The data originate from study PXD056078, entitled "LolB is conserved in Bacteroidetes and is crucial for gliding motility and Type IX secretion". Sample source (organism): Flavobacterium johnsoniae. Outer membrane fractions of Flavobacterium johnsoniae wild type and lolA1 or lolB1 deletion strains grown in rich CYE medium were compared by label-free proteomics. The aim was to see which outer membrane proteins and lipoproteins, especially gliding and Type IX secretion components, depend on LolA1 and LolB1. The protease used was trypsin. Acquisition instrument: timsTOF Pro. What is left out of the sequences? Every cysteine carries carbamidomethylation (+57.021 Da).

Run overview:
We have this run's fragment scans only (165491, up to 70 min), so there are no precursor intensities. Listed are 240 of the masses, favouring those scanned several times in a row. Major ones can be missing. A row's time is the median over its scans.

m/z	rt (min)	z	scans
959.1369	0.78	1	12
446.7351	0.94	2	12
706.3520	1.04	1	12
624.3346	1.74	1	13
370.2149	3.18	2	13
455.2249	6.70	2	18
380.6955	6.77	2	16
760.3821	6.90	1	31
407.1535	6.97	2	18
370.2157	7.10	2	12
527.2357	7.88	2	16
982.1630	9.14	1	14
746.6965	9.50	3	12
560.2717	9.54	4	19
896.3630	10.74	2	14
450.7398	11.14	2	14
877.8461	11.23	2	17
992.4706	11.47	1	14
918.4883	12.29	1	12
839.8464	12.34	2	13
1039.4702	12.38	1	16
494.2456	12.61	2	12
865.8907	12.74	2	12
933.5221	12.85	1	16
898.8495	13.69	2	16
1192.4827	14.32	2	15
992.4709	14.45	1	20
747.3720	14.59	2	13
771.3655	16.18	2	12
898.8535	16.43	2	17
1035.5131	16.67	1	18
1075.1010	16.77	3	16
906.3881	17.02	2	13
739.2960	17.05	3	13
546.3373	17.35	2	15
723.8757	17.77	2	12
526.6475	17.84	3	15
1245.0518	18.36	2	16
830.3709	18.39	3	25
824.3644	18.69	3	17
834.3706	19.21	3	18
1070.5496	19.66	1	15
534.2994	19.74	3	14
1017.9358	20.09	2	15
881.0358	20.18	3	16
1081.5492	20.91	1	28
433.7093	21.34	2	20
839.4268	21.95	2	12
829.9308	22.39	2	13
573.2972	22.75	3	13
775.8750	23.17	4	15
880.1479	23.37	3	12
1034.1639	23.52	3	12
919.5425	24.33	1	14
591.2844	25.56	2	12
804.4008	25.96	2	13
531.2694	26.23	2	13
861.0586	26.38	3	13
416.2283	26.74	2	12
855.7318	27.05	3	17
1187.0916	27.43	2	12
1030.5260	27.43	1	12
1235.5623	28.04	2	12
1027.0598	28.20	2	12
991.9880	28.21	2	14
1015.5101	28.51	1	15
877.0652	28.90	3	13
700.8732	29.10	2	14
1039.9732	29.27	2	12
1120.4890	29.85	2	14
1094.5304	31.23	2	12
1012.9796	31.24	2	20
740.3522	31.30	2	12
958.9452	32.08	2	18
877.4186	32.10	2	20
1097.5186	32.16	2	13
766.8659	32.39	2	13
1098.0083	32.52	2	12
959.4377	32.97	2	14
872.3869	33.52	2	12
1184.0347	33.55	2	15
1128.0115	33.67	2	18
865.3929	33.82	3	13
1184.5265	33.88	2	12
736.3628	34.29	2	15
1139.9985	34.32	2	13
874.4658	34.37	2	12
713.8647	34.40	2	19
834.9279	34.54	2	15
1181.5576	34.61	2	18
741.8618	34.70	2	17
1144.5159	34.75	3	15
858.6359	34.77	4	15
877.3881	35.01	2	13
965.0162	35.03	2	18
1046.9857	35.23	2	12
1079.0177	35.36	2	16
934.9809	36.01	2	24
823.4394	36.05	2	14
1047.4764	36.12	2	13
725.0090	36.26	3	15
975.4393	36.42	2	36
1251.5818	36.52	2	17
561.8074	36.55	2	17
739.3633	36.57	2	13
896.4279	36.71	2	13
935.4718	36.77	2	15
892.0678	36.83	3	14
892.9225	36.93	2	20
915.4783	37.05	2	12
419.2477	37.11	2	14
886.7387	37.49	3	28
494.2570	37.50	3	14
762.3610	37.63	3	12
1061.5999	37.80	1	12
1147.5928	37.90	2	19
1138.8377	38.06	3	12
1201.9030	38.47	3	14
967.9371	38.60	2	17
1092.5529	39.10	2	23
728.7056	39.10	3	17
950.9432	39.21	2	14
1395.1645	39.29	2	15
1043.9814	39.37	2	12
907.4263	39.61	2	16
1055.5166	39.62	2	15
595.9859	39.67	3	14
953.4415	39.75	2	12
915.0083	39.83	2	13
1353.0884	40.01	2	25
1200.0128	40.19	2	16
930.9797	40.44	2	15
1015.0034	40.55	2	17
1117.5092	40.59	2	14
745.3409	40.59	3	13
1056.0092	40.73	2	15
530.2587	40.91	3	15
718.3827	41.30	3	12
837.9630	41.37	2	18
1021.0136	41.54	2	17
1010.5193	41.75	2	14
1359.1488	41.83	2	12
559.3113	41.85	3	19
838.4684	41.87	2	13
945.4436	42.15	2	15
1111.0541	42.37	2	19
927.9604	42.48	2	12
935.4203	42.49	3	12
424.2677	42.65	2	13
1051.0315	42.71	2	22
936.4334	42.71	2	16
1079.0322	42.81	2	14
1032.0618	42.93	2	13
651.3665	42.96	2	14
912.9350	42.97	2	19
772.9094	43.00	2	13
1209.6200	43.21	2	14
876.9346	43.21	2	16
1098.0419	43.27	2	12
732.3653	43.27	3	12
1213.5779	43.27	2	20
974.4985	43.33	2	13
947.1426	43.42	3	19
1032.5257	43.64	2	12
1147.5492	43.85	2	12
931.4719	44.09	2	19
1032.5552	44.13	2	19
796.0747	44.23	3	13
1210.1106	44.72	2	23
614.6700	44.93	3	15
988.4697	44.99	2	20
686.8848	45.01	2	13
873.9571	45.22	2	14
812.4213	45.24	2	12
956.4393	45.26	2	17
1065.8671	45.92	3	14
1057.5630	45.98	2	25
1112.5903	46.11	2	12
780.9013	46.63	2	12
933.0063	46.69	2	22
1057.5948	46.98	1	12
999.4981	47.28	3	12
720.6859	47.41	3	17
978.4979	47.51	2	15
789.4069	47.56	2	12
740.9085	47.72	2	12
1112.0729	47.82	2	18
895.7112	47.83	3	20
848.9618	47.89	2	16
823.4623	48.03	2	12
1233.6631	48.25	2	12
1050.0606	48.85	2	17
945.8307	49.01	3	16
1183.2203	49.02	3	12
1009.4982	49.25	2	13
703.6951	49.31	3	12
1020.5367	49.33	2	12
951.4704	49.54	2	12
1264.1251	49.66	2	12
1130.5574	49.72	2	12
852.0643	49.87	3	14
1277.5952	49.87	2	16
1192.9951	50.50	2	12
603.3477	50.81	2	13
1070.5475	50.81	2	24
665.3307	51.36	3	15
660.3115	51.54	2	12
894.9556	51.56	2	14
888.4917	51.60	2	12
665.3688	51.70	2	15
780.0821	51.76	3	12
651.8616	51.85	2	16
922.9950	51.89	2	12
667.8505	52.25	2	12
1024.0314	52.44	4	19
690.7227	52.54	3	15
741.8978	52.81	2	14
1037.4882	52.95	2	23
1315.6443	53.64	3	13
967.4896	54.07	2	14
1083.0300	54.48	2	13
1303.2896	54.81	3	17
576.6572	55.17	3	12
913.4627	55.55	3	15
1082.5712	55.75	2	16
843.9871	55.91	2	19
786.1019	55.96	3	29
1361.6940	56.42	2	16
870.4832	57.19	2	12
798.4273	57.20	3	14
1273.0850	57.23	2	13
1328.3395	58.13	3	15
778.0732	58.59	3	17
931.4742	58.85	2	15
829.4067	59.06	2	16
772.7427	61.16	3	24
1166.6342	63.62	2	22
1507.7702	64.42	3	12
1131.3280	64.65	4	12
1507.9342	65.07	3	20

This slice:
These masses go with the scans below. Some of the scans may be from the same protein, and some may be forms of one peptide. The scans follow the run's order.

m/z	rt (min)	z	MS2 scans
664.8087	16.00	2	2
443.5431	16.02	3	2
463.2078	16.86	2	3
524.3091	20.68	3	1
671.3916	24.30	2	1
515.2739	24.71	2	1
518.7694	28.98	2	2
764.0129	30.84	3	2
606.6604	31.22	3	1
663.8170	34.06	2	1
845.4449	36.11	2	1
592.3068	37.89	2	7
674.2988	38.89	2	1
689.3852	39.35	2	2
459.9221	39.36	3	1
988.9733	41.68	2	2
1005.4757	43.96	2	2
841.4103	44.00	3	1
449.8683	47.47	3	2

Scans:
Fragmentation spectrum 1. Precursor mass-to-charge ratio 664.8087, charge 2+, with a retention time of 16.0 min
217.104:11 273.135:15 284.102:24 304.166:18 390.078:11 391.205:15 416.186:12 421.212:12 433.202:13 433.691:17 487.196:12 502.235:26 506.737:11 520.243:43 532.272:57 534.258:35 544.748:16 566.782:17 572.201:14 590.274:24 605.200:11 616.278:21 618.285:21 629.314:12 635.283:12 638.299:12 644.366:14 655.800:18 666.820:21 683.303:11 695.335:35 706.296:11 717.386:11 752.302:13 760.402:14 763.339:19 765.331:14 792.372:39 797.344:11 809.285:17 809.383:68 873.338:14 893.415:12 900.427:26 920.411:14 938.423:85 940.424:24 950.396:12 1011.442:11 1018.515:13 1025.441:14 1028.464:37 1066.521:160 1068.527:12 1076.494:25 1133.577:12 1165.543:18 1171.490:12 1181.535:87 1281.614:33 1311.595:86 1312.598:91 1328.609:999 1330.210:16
Explained peaks:
mz,ion
304.166,y2
391.205,b3
433.202,y3
502.235,b4-H2O
520.243,b4
532.272,y4
616.278,b5-H2O
655.800,prec-H2O^2+
695.335,y5
797.344,b6
809.383,y6
920.411,y7-H2O
938.423,y7
1025.441,b8
1066.521,y8
1181.535,y9
1328.609,prec
Top hit: FDKENYVEER
How sure: firm, 99%

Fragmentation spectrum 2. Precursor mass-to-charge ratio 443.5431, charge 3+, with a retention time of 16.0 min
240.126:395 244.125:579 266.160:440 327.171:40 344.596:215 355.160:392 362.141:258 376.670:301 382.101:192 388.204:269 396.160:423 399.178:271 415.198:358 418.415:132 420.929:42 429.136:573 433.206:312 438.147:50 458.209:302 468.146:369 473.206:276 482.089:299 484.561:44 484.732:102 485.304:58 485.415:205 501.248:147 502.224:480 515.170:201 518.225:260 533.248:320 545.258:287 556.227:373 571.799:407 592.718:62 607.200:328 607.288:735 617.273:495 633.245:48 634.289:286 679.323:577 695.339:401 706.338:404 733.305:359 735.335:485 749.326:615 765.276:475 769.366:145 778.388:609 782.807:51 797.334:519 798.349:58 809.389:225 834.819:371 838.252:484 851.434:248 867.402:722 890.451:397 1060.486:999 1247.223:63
The same neutral mass as scan 1, at another charge and at about the same time. The peaks in common include that scan's b6, y3, y5 and y6.
Explained peaks:
mz,ion
399.178,b6^2+
415.198,y3-H2O
433.206,y3
502.224,b4-H2O
634.289,b5
695.339,y5
797.334,b6
809.389,y6
Top hit: FDKENYVEER
How sure: good, 90%

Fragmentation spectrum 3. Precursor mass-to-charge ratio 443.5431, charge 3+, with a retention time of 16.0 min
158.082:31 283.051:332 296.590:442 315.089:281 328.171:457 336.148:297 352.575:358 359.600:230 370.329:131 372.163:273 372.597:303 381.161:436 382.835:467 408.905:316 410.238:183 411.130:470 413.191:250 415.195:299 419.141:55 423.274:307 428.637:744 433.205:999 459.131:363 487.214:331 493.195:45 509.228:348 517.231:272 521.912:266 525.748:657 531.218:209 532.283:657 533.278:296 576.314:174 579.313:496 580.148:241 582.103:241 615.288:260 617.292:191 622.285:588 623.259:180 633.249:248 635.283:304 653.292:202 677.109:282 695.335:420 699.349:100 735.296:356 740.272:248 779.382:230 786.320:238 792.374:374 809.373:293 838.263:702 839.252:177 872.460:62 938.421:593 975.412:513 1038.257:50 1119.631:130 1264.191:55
Same precursor as scan 2 and at about the same time. Shared peaks include that scan's y3, y5 and y6.
Explained peaks:
mz,ion
415.195,y3-H2O
433.205,y3
695.335,y5
809.373,y6
938.421,y7
Top hit: FDKENYVEER
How sure: firm, 99%

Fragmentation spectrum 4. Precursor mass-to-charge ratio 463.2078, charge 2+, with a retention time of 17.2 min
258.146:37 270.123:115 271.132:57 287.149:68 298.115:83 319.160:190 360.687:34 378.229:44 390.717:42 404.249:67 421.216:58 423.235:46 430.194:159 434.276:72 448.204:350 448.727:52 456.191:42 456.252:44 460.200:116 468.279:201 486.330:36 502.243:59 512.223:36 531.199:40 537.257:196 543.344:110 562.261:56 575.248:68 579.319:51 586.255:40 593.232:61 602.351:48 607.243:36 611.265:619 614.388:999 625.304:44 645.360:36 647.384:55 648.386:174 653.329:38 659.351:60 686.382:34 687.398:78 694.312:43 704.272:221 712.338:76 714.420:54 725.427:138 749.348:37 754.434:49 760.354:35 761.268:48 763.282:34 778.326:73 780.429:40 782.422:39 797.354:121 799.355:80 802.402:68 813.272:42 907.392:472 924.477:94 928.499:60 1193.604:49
Explained peaks:
mz,ion
287.149,a2
298.115,b2-NH3
319.160,y3
430.194,y4-H2O
448.204,y4
460.200,b3-H2O
607.243,b4
611.265,y5
704.272,b5-H2O
797.354,y6
Top hit: QWYEDGK
How sure: firm, 98%

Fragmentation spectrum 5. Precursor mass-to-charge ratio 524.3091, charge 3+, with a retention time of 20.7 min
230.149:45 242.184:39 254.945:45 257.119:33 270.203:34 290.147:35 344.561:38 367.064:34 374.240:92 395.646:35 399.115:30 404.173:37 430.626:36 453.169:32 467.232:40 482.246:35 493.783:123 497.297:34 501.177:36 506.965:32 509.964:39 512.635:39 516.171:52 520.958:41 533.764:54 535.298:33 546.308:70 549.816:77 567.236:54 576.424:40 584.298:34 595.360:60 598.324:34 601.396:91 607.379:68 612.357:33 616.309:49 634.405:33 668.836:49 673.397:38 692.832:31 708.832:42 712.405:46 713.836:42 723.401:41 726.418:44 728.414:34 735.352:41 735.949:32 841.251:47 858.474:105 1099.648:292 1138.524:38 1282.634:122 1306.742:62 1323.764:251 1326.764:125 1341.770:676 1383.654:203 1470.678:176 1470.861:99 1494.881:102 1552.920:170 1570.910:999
Explained peaks:
mz,ion
230.149,b2
374.240,y4
493.783,y9^2+
549.816,b9^2+
712.405,y7-NH3
858.474,y8
1099.648,y10
1323.764,y12-H2O
1341.770,y12
1570.910,prec
Top hit: TKEILKEQQVLGGK
How sure: good, 90%

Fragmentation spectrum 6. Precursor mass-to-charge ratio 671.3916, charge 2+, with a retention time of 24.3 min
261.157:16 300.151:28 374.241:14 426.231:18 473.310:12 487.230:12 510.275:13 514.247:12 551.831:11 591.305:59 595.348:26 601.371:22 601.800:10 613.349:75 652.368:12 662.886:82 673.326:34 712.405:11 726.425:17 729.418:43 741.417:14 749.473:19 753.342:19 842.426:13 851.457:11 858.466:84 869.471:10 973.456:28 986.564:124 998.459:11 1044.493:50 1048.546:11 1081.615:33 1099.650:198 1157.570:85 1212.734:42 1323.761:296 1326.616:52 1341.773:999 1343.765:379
Against scan 5, the neutral mass is about 229.14 Da lighter. The peaks in common include that scan's y4, y8 and y10.
Explained peaks:
mz,ion
261.157,y3
374.241,y4
426.231,b7-H2O^2+
473.310,y5
595.348,b5-H2O
601.371,y6
613.349,b5
662.886,prec-NH3^2+
712.405,y7-NH3
729.418,y7
741.417,b6
851.457,b7-H2O
858.466,y8
869.471,b7
986.564,y9
1081.615,b9
1099.650,y10
1212.734,y11
1341.773,prec
Top hit: EILKEQQVLGGK
How sure: firm, 99%

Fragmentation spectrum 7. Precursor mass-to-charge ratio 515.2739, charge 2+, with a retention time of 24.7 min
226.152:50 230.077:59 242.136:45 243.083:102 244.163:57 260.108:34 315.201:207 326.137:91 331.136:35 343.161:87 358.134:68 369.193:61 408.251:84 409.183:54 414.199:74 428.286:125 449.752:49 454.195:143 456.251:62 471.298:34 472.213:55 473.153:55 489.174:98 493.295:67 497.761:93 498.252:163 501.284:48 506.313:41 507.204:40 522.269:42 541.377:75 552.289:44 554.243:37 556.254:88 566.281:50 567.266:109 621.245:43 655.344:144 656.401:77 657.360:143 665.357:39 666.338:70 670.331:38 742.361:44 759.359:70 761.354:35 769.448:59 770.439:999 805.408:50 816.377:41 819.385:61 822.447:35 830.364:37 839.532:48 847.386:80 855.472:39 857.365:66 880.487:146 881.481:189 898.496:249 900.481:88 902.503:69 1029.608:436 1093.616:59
Explained peaks:
mz,ion
243.083,b2-NH3
244.163,y2
260.108,b2
315.201,y3
343.161,internal NDI
358.134,internal QND
428.286,y4
449.752,y8^2+
489.174,b4
541.377,y5
656.401,y6
770.439,y7
880.487,y8-H2O
881.481,y8-NH3
898.496,y8
Top hit: MQNDILAPK
How sure: firm, 99%

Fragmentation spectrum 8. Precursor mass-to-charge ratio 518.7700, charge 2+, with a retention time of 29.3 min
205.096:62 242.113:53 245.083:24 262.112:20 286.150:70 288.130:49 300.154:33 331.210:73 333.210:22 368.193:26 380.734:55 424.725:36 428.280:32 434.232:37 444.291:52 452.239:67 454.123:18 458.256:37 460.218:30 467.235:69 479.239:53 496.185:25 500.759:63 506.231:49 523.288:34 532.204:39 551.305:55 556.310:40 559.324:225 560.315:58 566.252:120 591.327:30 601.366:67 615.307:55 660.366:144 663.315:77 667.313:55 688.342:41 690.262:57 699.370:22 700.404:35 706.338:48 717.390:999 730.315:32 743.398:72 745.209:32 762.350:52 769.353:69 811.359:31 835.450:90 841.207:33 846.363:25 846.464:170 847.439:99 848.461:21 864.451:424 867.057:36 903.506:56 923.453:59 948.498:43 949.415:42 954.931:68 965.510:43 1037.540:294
Explained peaks:
mz,ion
205.096,internal FG
331.210,y3
444.291,y4
460.218,b5-H2O
559.324,y5
660.366,y6
688.342,b7-H2O
699.370,y7-H2O
706.338,b7
717.390,y7
847.439,y8-NH3
864.451,y8
965.510,y9
Top hit: ATFGTDIVGR
How sure: good, 90%

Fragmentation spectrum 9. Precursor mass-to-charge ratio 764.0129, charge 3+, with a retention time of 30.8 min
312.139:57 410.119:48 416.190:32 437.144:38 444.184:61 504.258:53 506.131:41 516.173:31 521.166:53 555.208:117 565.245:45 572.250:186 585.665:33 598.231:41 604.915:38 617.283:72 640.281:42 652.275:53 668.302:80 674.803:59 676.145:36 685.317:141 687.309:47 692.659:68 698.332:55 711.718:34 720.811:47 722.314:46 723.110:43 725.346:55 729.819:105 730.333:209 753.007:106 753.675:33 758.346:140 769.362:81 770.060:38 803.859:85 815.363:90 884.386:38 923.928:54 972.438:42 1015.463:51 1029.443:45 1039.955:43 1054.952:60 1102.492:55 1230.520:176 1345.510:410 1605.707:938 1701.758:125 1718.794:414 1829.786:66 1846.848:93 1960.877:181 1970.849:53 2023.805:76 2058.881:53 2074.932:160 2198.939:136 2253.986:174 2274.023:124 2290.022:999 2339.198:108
Explained peaks:
mz,ion
416.190,a4
444.184,b4
504.258,y6
555.208,b5-NH3
565.245,y12^2+
572.250,b5
668.302,b6-NH3
685.317,b6
698.332,y8
720.811,y15-H2O^2+
729.819,y15^2+
730.333,y21^3+
758.346,prec-NH3^3+
769.362,y9
815.363,b7-NH3
884.386,y10
923.928,y18^2+
972.438,y19-NH3^2+
1029.443,y20-NH3^2+
1230.520,y13
1605.707,y16
1701.758,y17-NH3
1718.794,y17
1846.848,y18
1960.877,y19
2058.881,b20
2074.932,y20
2290.022,prec
Top hit: TNNNQLFLDTNMDAGHGGASGR
How sure: firm, 99%

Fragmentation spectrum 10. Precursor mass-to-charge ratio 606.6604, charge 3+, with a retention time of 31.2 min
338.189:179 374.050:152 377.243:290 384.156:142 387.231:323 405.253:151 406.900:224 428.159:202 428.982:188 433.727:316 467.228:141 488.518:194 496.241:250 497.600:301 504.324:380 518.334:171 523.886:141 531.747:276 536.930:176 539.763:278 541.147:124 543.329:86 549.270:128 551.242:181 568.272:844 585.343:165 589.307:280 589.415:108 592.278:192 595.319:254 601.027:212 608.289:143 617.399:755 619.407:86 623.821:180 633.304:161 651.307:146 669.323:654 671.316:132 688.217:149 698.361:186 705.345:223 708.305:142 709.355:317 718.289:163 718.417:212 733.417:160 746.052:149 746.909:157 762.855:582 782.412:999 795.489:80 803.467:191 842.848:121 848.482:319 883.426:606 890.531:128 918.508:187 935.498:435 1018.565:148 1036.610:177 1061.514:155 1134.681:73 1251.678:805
Explained peaks:
mz,ion
338.189,y2
387.231,b7-H2O^2+
405.253,b3
433.727,y7-NH3^2+
467.228,y3
504.324,b4
549.270,y10-NH3^2+
551.242,y4-NH3
568.272,y4
589.415,a5
592.278,y11-H2O^2+
617.399,b5
651.307,y5-H2O
669.323,y5
698.361,y13-H2O^2+
782.412,y6
848.482,b8
918.508,b9-NH3
1018.565,b10-H2O
Top hit: KYIVISSGSTLTTEYR
How sure: firm, 99%

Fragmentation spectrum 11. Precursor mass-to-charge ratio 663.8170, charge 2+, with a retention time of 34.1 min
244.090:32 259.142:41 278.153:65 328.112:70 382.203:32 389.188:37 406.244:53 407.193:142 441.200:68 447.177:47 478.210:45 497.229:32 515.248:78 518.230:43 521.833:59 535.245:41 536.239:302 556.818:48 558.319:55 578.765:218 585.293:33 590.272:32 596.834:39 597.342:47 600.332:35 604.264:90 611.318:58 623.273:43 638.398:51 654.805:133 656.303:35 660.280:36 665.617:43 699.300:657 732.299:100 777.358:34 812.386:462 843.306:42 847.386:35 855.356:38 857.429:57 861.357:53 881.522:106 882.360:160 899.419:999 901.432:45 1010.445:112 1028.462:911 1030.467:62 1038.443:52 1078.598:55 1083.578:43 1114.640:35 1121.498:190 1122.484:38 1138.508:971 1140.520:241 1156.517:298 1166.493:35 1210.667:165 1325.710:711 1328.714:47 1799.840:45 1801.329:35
Explained peaks:
mz,ion
278.153,y2
389.188,y3-H2O
407.193,y3
497.229,b5-H2O
515.248,b5
518.230,y4-H2O
536.239,y4
578.765,y9^2+
654.805,prec-H2O^2+
699.300,y5
812.386,y6
899.419,y7
1010.445,y8-H2O
1028.462,y8
1138.508,y9-H2O
1156.517,y9
Top hit: GLQESLYEEMK
How sure: firm, 99%

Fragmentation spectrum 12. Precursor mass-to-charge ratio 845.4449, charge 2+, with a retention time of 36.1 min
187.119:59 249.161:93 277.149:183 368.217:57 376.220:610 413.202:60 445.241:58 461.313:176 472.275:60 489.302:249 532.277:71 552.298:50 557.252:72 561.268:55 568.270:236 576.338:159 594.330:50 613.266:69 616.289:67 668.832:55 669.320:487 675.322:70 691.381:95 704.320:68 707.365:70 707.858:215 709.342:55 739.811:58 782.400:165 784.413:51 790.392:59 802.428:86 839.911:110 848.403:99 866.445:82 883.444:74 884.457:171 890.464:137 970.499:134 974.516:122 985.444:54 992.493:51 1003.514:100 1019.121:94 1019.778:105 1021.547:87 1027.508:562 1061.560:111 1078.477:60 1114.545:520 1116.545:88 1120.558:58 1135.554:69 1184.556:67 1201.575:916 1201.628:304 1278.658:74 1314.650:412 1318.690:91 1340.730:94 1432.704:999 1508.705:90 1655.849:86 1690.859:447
Compared with scan 10, the neutral mass is about 128.08 Da lighter. The peaks in common include that scan's y4, y5 and y6.
Explained peaks:
mz,ion
249.161,a2
376.220,b3
461.313,a4
489.302,b4
568.270,y4
576.338,b5
669.320,y5
707.365,y13^2+
782.400,y6
883.444,y7
890.464,b9-H2O
970.499,y8
1021.547,b10
1027.508,y9
1114.545,y10
1184.556,y11-NH3
1201.575,y11
1314.650,y12
Top hit: YIVISSGSTLTTEYR
How sure: firm, 99%

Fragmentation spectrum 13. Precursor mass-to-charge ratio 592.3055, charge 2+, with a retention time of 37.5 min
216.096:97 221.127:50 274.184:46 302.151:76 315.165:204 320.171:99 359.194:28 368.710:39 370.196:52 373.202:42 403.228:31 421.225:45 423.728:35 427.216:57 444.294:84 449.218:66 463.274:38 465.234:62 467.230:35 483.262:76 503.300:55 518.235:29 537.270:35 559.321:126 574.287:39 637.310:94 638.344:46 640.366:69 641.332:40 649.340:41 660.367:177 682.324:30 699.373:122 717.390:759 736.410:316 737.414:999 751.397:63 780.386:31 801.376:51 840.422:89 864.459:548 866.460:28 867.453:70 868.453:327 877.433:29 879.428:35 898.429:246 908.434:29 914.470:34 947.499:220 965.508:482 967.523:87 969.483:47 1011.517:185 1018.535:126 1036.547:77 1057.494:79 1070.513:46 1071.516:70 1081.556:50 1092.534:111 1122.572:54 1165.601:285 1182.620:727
Relative to scan 8, this peptide measures about 147.07 Da heavier. The peaks in common include scan 8's y4, y5, y6, y7, y8 and y9.
Explained peaks:
mz,ion
302.151,b3-H2O
423.728,y8-H2O^2+
444.294,y4
449.218,b4-H2O
467.230,b4
483.262,y9^2+
559.321,y5
660.367,y6
699.373,y7-H2O
717.390,y7
864.459,y8
947.499,y9-H2O
965.508,y9
1018.535,y10-H2O
1036.547,y10
Top hit: FATFGTDIVGR
How sure: firm, 99%

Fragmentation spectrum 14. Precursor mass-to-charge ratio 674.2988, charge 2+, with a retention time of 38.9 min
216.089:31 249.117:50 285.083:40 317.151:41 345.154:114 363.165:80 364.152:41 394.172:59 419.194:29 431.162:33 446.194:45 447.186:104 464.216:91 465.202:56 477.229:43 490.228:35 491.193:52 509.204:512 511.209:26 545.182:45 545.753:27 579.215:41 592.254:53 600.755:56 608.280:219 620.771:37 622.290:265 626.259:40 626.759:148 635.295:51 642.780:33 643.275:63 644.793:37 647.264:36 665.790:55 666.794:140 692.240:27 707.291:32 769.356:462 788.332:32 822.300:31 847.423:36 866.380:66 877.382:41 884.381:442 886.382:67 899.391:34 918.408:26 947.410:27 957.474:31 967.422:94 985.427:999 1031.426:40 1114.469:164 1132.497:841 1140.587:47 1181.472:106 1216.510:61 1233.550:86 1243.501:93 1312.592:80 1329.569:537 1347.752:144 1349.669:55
Explained peaks:
mz,ion
345.154,b3-H2O
363.165,b3
364.152,internal FTD
394.172,y3
447.186,b4-NH3
464.216,b4
465.202,internal TFTD
491.193,y4-H2O
509.204,y4
608.280,y10-H2O^2+
622.290,y5
665.790,prec-NH3^2+
769.356,y6
866.380,y7-H2O
884.381,y7
967.422,y8-H2O
985.427,y8
1114.469,b9
1132.497,y9
1216.510,y10-NH3
1233.550,y10
Top hit: NTFTDFIDCSK
How sure: firm, 99%

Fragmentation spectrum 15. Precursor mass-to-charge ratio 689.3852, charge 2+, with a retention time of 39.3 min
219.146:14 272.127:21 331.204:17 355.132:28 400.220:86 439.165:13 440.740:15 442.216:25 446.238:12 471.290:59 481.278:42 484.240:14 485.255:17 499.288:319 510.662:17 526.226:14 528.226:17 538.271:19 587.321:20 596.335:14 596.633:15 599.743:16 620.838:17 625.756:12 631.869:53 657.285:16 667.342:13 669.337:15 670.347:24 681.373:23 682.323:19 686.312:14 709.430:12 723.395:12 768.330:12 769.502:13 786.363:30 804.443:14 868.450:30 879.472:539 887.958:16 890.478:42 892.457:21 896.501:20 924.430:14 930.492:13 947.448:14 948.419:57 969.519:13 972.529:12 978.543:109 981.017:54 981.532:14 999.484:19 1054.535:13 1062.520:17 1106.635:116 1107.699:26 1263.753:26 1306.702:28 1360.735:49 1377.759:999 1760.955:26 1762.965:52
Explained peaks:
mz,ion
272.127,b3
400.220,b4
471.290,a5
481.278,b5-H2O
499.288,b5
596.335,b6
631.869,y11^2+
669.337,y5
709.430,b7
879.472,y7
978.543,y8
1106.635,y9
1377.759,prec
Top hit: DGVKVPISMIYR
How sure: firm, 99%

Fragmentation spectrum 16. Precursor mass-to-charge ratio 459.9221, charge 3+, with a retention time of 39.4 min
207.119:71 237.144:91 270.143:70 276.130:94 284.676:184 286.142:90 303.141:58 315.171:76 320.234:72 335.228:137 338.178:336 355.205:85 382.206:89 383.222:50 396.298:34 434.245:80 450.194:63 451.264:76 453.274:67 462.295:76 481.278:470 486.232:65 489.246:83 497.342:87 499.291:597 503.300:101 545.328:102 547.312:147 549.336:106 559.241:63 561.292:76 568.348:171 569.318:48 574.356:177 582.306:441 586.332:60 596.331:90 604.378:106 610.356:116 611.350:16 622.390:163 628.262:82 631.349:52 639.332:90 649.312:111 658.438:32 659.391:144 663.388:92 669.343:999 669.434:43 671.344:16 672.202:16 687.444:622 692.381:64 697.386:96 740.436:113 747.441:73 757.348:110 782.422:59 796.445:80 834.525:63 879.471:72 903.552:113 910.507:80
Same neutral mass as scan 15, in a different charge state and at about the same time. The peaks in common include scan 15's b5, b6, y5 and y7.
Explained peaks:
mz,ion
338.178,y2
382.206,b4-H2O
434.245,y3-NH3
451.264,y3
481.278,b5-H2O
499.291,b5
582.306,y4
596.331,b6
669.343,y5
692.381,b7-NH3
782.422,y6
796.445,b8
879.471,y7
Top hit: DGVKVPISMIYR
How sure: firm, 99%

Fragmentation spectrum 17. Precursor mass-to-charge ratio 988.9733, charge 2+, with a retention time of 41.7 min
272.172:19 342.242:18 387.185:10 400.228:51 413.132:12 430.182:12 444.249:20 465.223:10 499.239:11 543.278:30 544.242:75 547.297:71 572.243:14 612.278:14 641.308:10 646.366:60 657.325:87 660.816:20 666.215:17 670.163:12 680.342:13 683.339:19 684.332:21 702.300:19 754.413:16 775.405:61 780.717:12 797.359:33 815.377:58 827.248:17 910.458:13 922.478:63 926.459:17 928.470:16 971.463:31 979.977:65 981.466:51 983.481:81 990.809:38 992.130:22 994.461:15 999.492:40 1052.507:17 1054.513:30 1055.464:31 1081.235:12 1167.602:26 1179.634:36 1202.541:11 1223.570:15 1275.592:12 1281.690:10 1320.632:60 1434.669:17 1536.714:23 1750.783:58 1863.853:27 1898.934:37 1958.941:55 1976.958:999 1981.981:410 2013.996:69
Explained peaks:
mz,ion
272.172,y2
400.228,y3
543.278,b5
547.297,y4
612.278,y10^2+
646.366,y5
657.325,b6
660.816,y11^2+
775.405,y6
922.478,y7
979.977,prec-H2O^2+
1055.464,b10
1202.541,b11
1223.570,y10
1320.632,y11
1434.669,y12
1750.783,y15
1863.853,y16
Top hit: ILNSDNPDGEFEVFQPR
How sure: firm, 99%

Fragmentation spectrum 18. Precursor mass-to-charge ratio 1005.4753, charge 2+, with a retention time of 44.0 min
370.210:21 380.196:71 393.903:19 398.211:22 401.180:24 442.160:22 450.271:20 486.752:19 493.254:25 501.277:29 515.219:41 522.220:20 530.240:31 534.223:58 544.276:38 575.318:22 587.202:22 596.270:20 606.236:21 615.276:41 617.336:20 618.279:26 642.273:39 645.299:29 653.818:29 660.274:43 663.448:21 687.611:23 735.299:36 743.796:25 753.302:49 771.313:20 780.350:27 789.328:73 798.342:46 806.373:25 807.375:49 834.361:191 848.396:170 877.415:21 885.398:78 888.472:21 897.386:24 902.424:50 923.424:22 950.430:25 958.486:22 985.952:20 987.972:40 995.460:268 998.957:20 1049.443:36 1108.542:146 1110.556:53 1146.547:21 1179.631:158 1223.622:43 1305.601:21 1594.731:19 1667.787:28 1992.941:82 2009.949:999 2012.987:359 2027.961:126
Explained peaks:
mz,ion
398.211,b5-H2O
642.273,b7-H2O
660.274,b7
771.313,b8-H2O
789.328,b8
848.396,y7
902.424,b9
995.460,y8
1108.542,y9
1594.731,y13
2009.949,prec
Top hit: GSLSADEEILFNCNELAK
How sure: good, 90%

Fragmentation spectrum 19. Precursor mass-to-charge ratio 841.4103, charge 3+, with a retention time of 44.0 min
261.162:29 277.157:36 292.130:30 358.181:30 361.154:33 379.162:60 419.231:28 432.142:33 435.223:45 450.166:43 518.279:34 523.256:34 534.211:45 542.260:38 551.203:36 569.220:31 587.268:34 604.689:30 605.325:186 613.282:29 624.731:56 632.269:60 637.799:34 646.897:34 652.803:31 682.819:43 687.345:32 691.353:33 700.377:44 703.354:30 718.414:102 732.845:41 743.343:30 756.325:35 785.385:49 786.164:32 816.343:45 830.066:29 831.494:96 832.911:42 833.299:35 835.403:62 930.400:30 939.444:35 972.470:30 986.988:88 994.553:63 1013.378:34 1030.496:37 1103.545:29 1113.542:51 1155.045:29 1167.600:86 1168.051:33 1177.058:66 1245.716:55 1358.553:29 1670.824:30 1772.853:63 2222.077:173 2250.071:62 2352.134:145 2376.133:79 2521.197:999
Explained peaks:
mz,ion
605.325,y5
718.414,y6
831.494,y7
835.403,prec-H2O^3+
986.988,y16^2+
994.553,y8
1030.496,y17^2+
1168.051,y19-NH3^2+
1772.853,y14
2352.134,y19
2376.133,b20
Top hit: GLEYSISHYEDSFYILTNKDK
How sure: good, 90%

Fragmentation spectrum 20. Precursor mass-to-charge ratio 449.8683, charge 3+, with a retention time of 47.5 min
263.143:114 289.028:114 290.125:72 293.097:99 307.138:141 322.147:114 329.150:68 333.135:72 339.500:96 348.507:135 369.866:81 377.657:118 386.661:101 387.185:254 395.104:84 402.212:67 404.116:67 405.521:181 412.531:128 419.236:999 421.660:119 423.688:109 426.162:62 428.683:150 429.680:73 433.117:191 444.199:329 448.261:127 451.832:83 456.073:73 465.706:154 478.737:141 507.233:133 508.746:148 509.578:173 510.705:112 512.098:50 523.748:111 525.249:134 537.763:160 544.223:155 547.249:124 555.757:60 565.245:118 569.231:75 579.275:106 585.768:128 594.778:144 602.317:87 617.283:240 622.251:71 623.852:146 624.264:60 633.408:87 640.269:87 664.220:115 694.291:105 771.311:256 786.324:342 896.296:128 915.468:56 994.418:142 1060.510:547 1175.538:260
Explained peaks:
mz,ion
329.150,y8^3+
444.199,prec-NH3^3+
617.283,y10^2+
Top hit: NTFTDFIDCSK
How sure: tentative, 60%

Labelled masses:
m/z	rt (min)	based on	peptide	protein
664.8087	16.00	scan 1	FDKENYVEER	Proline-specific endopeptidase (A5FGU1)
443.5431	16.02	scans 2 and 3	FDKENYVEER	Proline-specific endopeptidase (A5FGU1)
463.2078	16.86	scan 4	QWYEDGK	Proline-specific endopeptidase (A5FGU1)
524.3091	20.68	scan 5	TKEILKEQQVLGGK	Proline-specific endopeptidase (A5FGU1)
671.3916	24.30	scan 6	EILKEQQVLGGK	Proline-specific endopeptidase (A5FGU1)
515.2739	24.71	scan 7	MQNDILAPK	Proline-specific endopeptidase (A5FGU1)
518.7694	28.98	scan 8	ATFGTDIVGR	Proline-specific endopeptidase (A5FGU1)
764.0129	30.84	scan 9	TNNNQLFLDTNMDAGHGGASGR	Proline-specific endopeptidase (A5FGU1)
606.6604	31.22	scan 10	KYIVISSGSTLTTEYR	Proline-specific endopeptidase (A5FGU1)
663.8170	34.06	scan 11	GLQESLYEEMK	Proline-specific endopeptidase (A5FGU1)
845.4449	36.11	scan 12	YIVISSGSTLTTEYR	Proline-specific endopeptidase (A5FGU1)
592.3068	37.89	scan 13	FATFGTDIVGR	Proline-specific endopeptidase (A5FGU1)
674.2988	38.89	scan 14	NTFTDFIDCSK	Proline-specific endopeptidase (A5FGU1)
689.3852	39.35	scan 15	DGVKVPISMIYR	Proline-specific endopeptidase (A5FGU1)
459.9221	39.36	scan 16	DGVKVPISMIYR	Proline-specific endopeptidase (A5FGU1)
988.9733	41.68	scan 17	ILNSDNPDGEFEVFQPR	Proline-specific endopeptidase (A5FGU1)
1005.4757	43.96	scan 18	GSLSADEEILFNCNELAK	Proline-specific endopeptidase (A5FGU1)
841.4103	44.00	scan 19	GLEYSISHYEDSFYILTNKDK	Proline-specific endopeptidase (A5FGU1)
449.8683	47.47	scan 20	NTFTDFIDCSK (uncertain)	Proline-specific endopeptidase (A5FGU1), if the peptide is right

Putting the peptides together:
- Scans 1, 2, 3, 4, 5, 6, 7, 8, 9, 10, 11, 12, 13, 14, 15, 16, 17, 18 and 19: 16 peptides of Proline-specific endopeptidase (Fjoh_2556, A5FGU1). These scans cover residues 1-9, 59-69, 106-123, 141-151, 236-268, 271-291, 401-424, 431-442, 497-503, 509-519 and 643-664 of its 686 residues. Scan 20 may belong here too.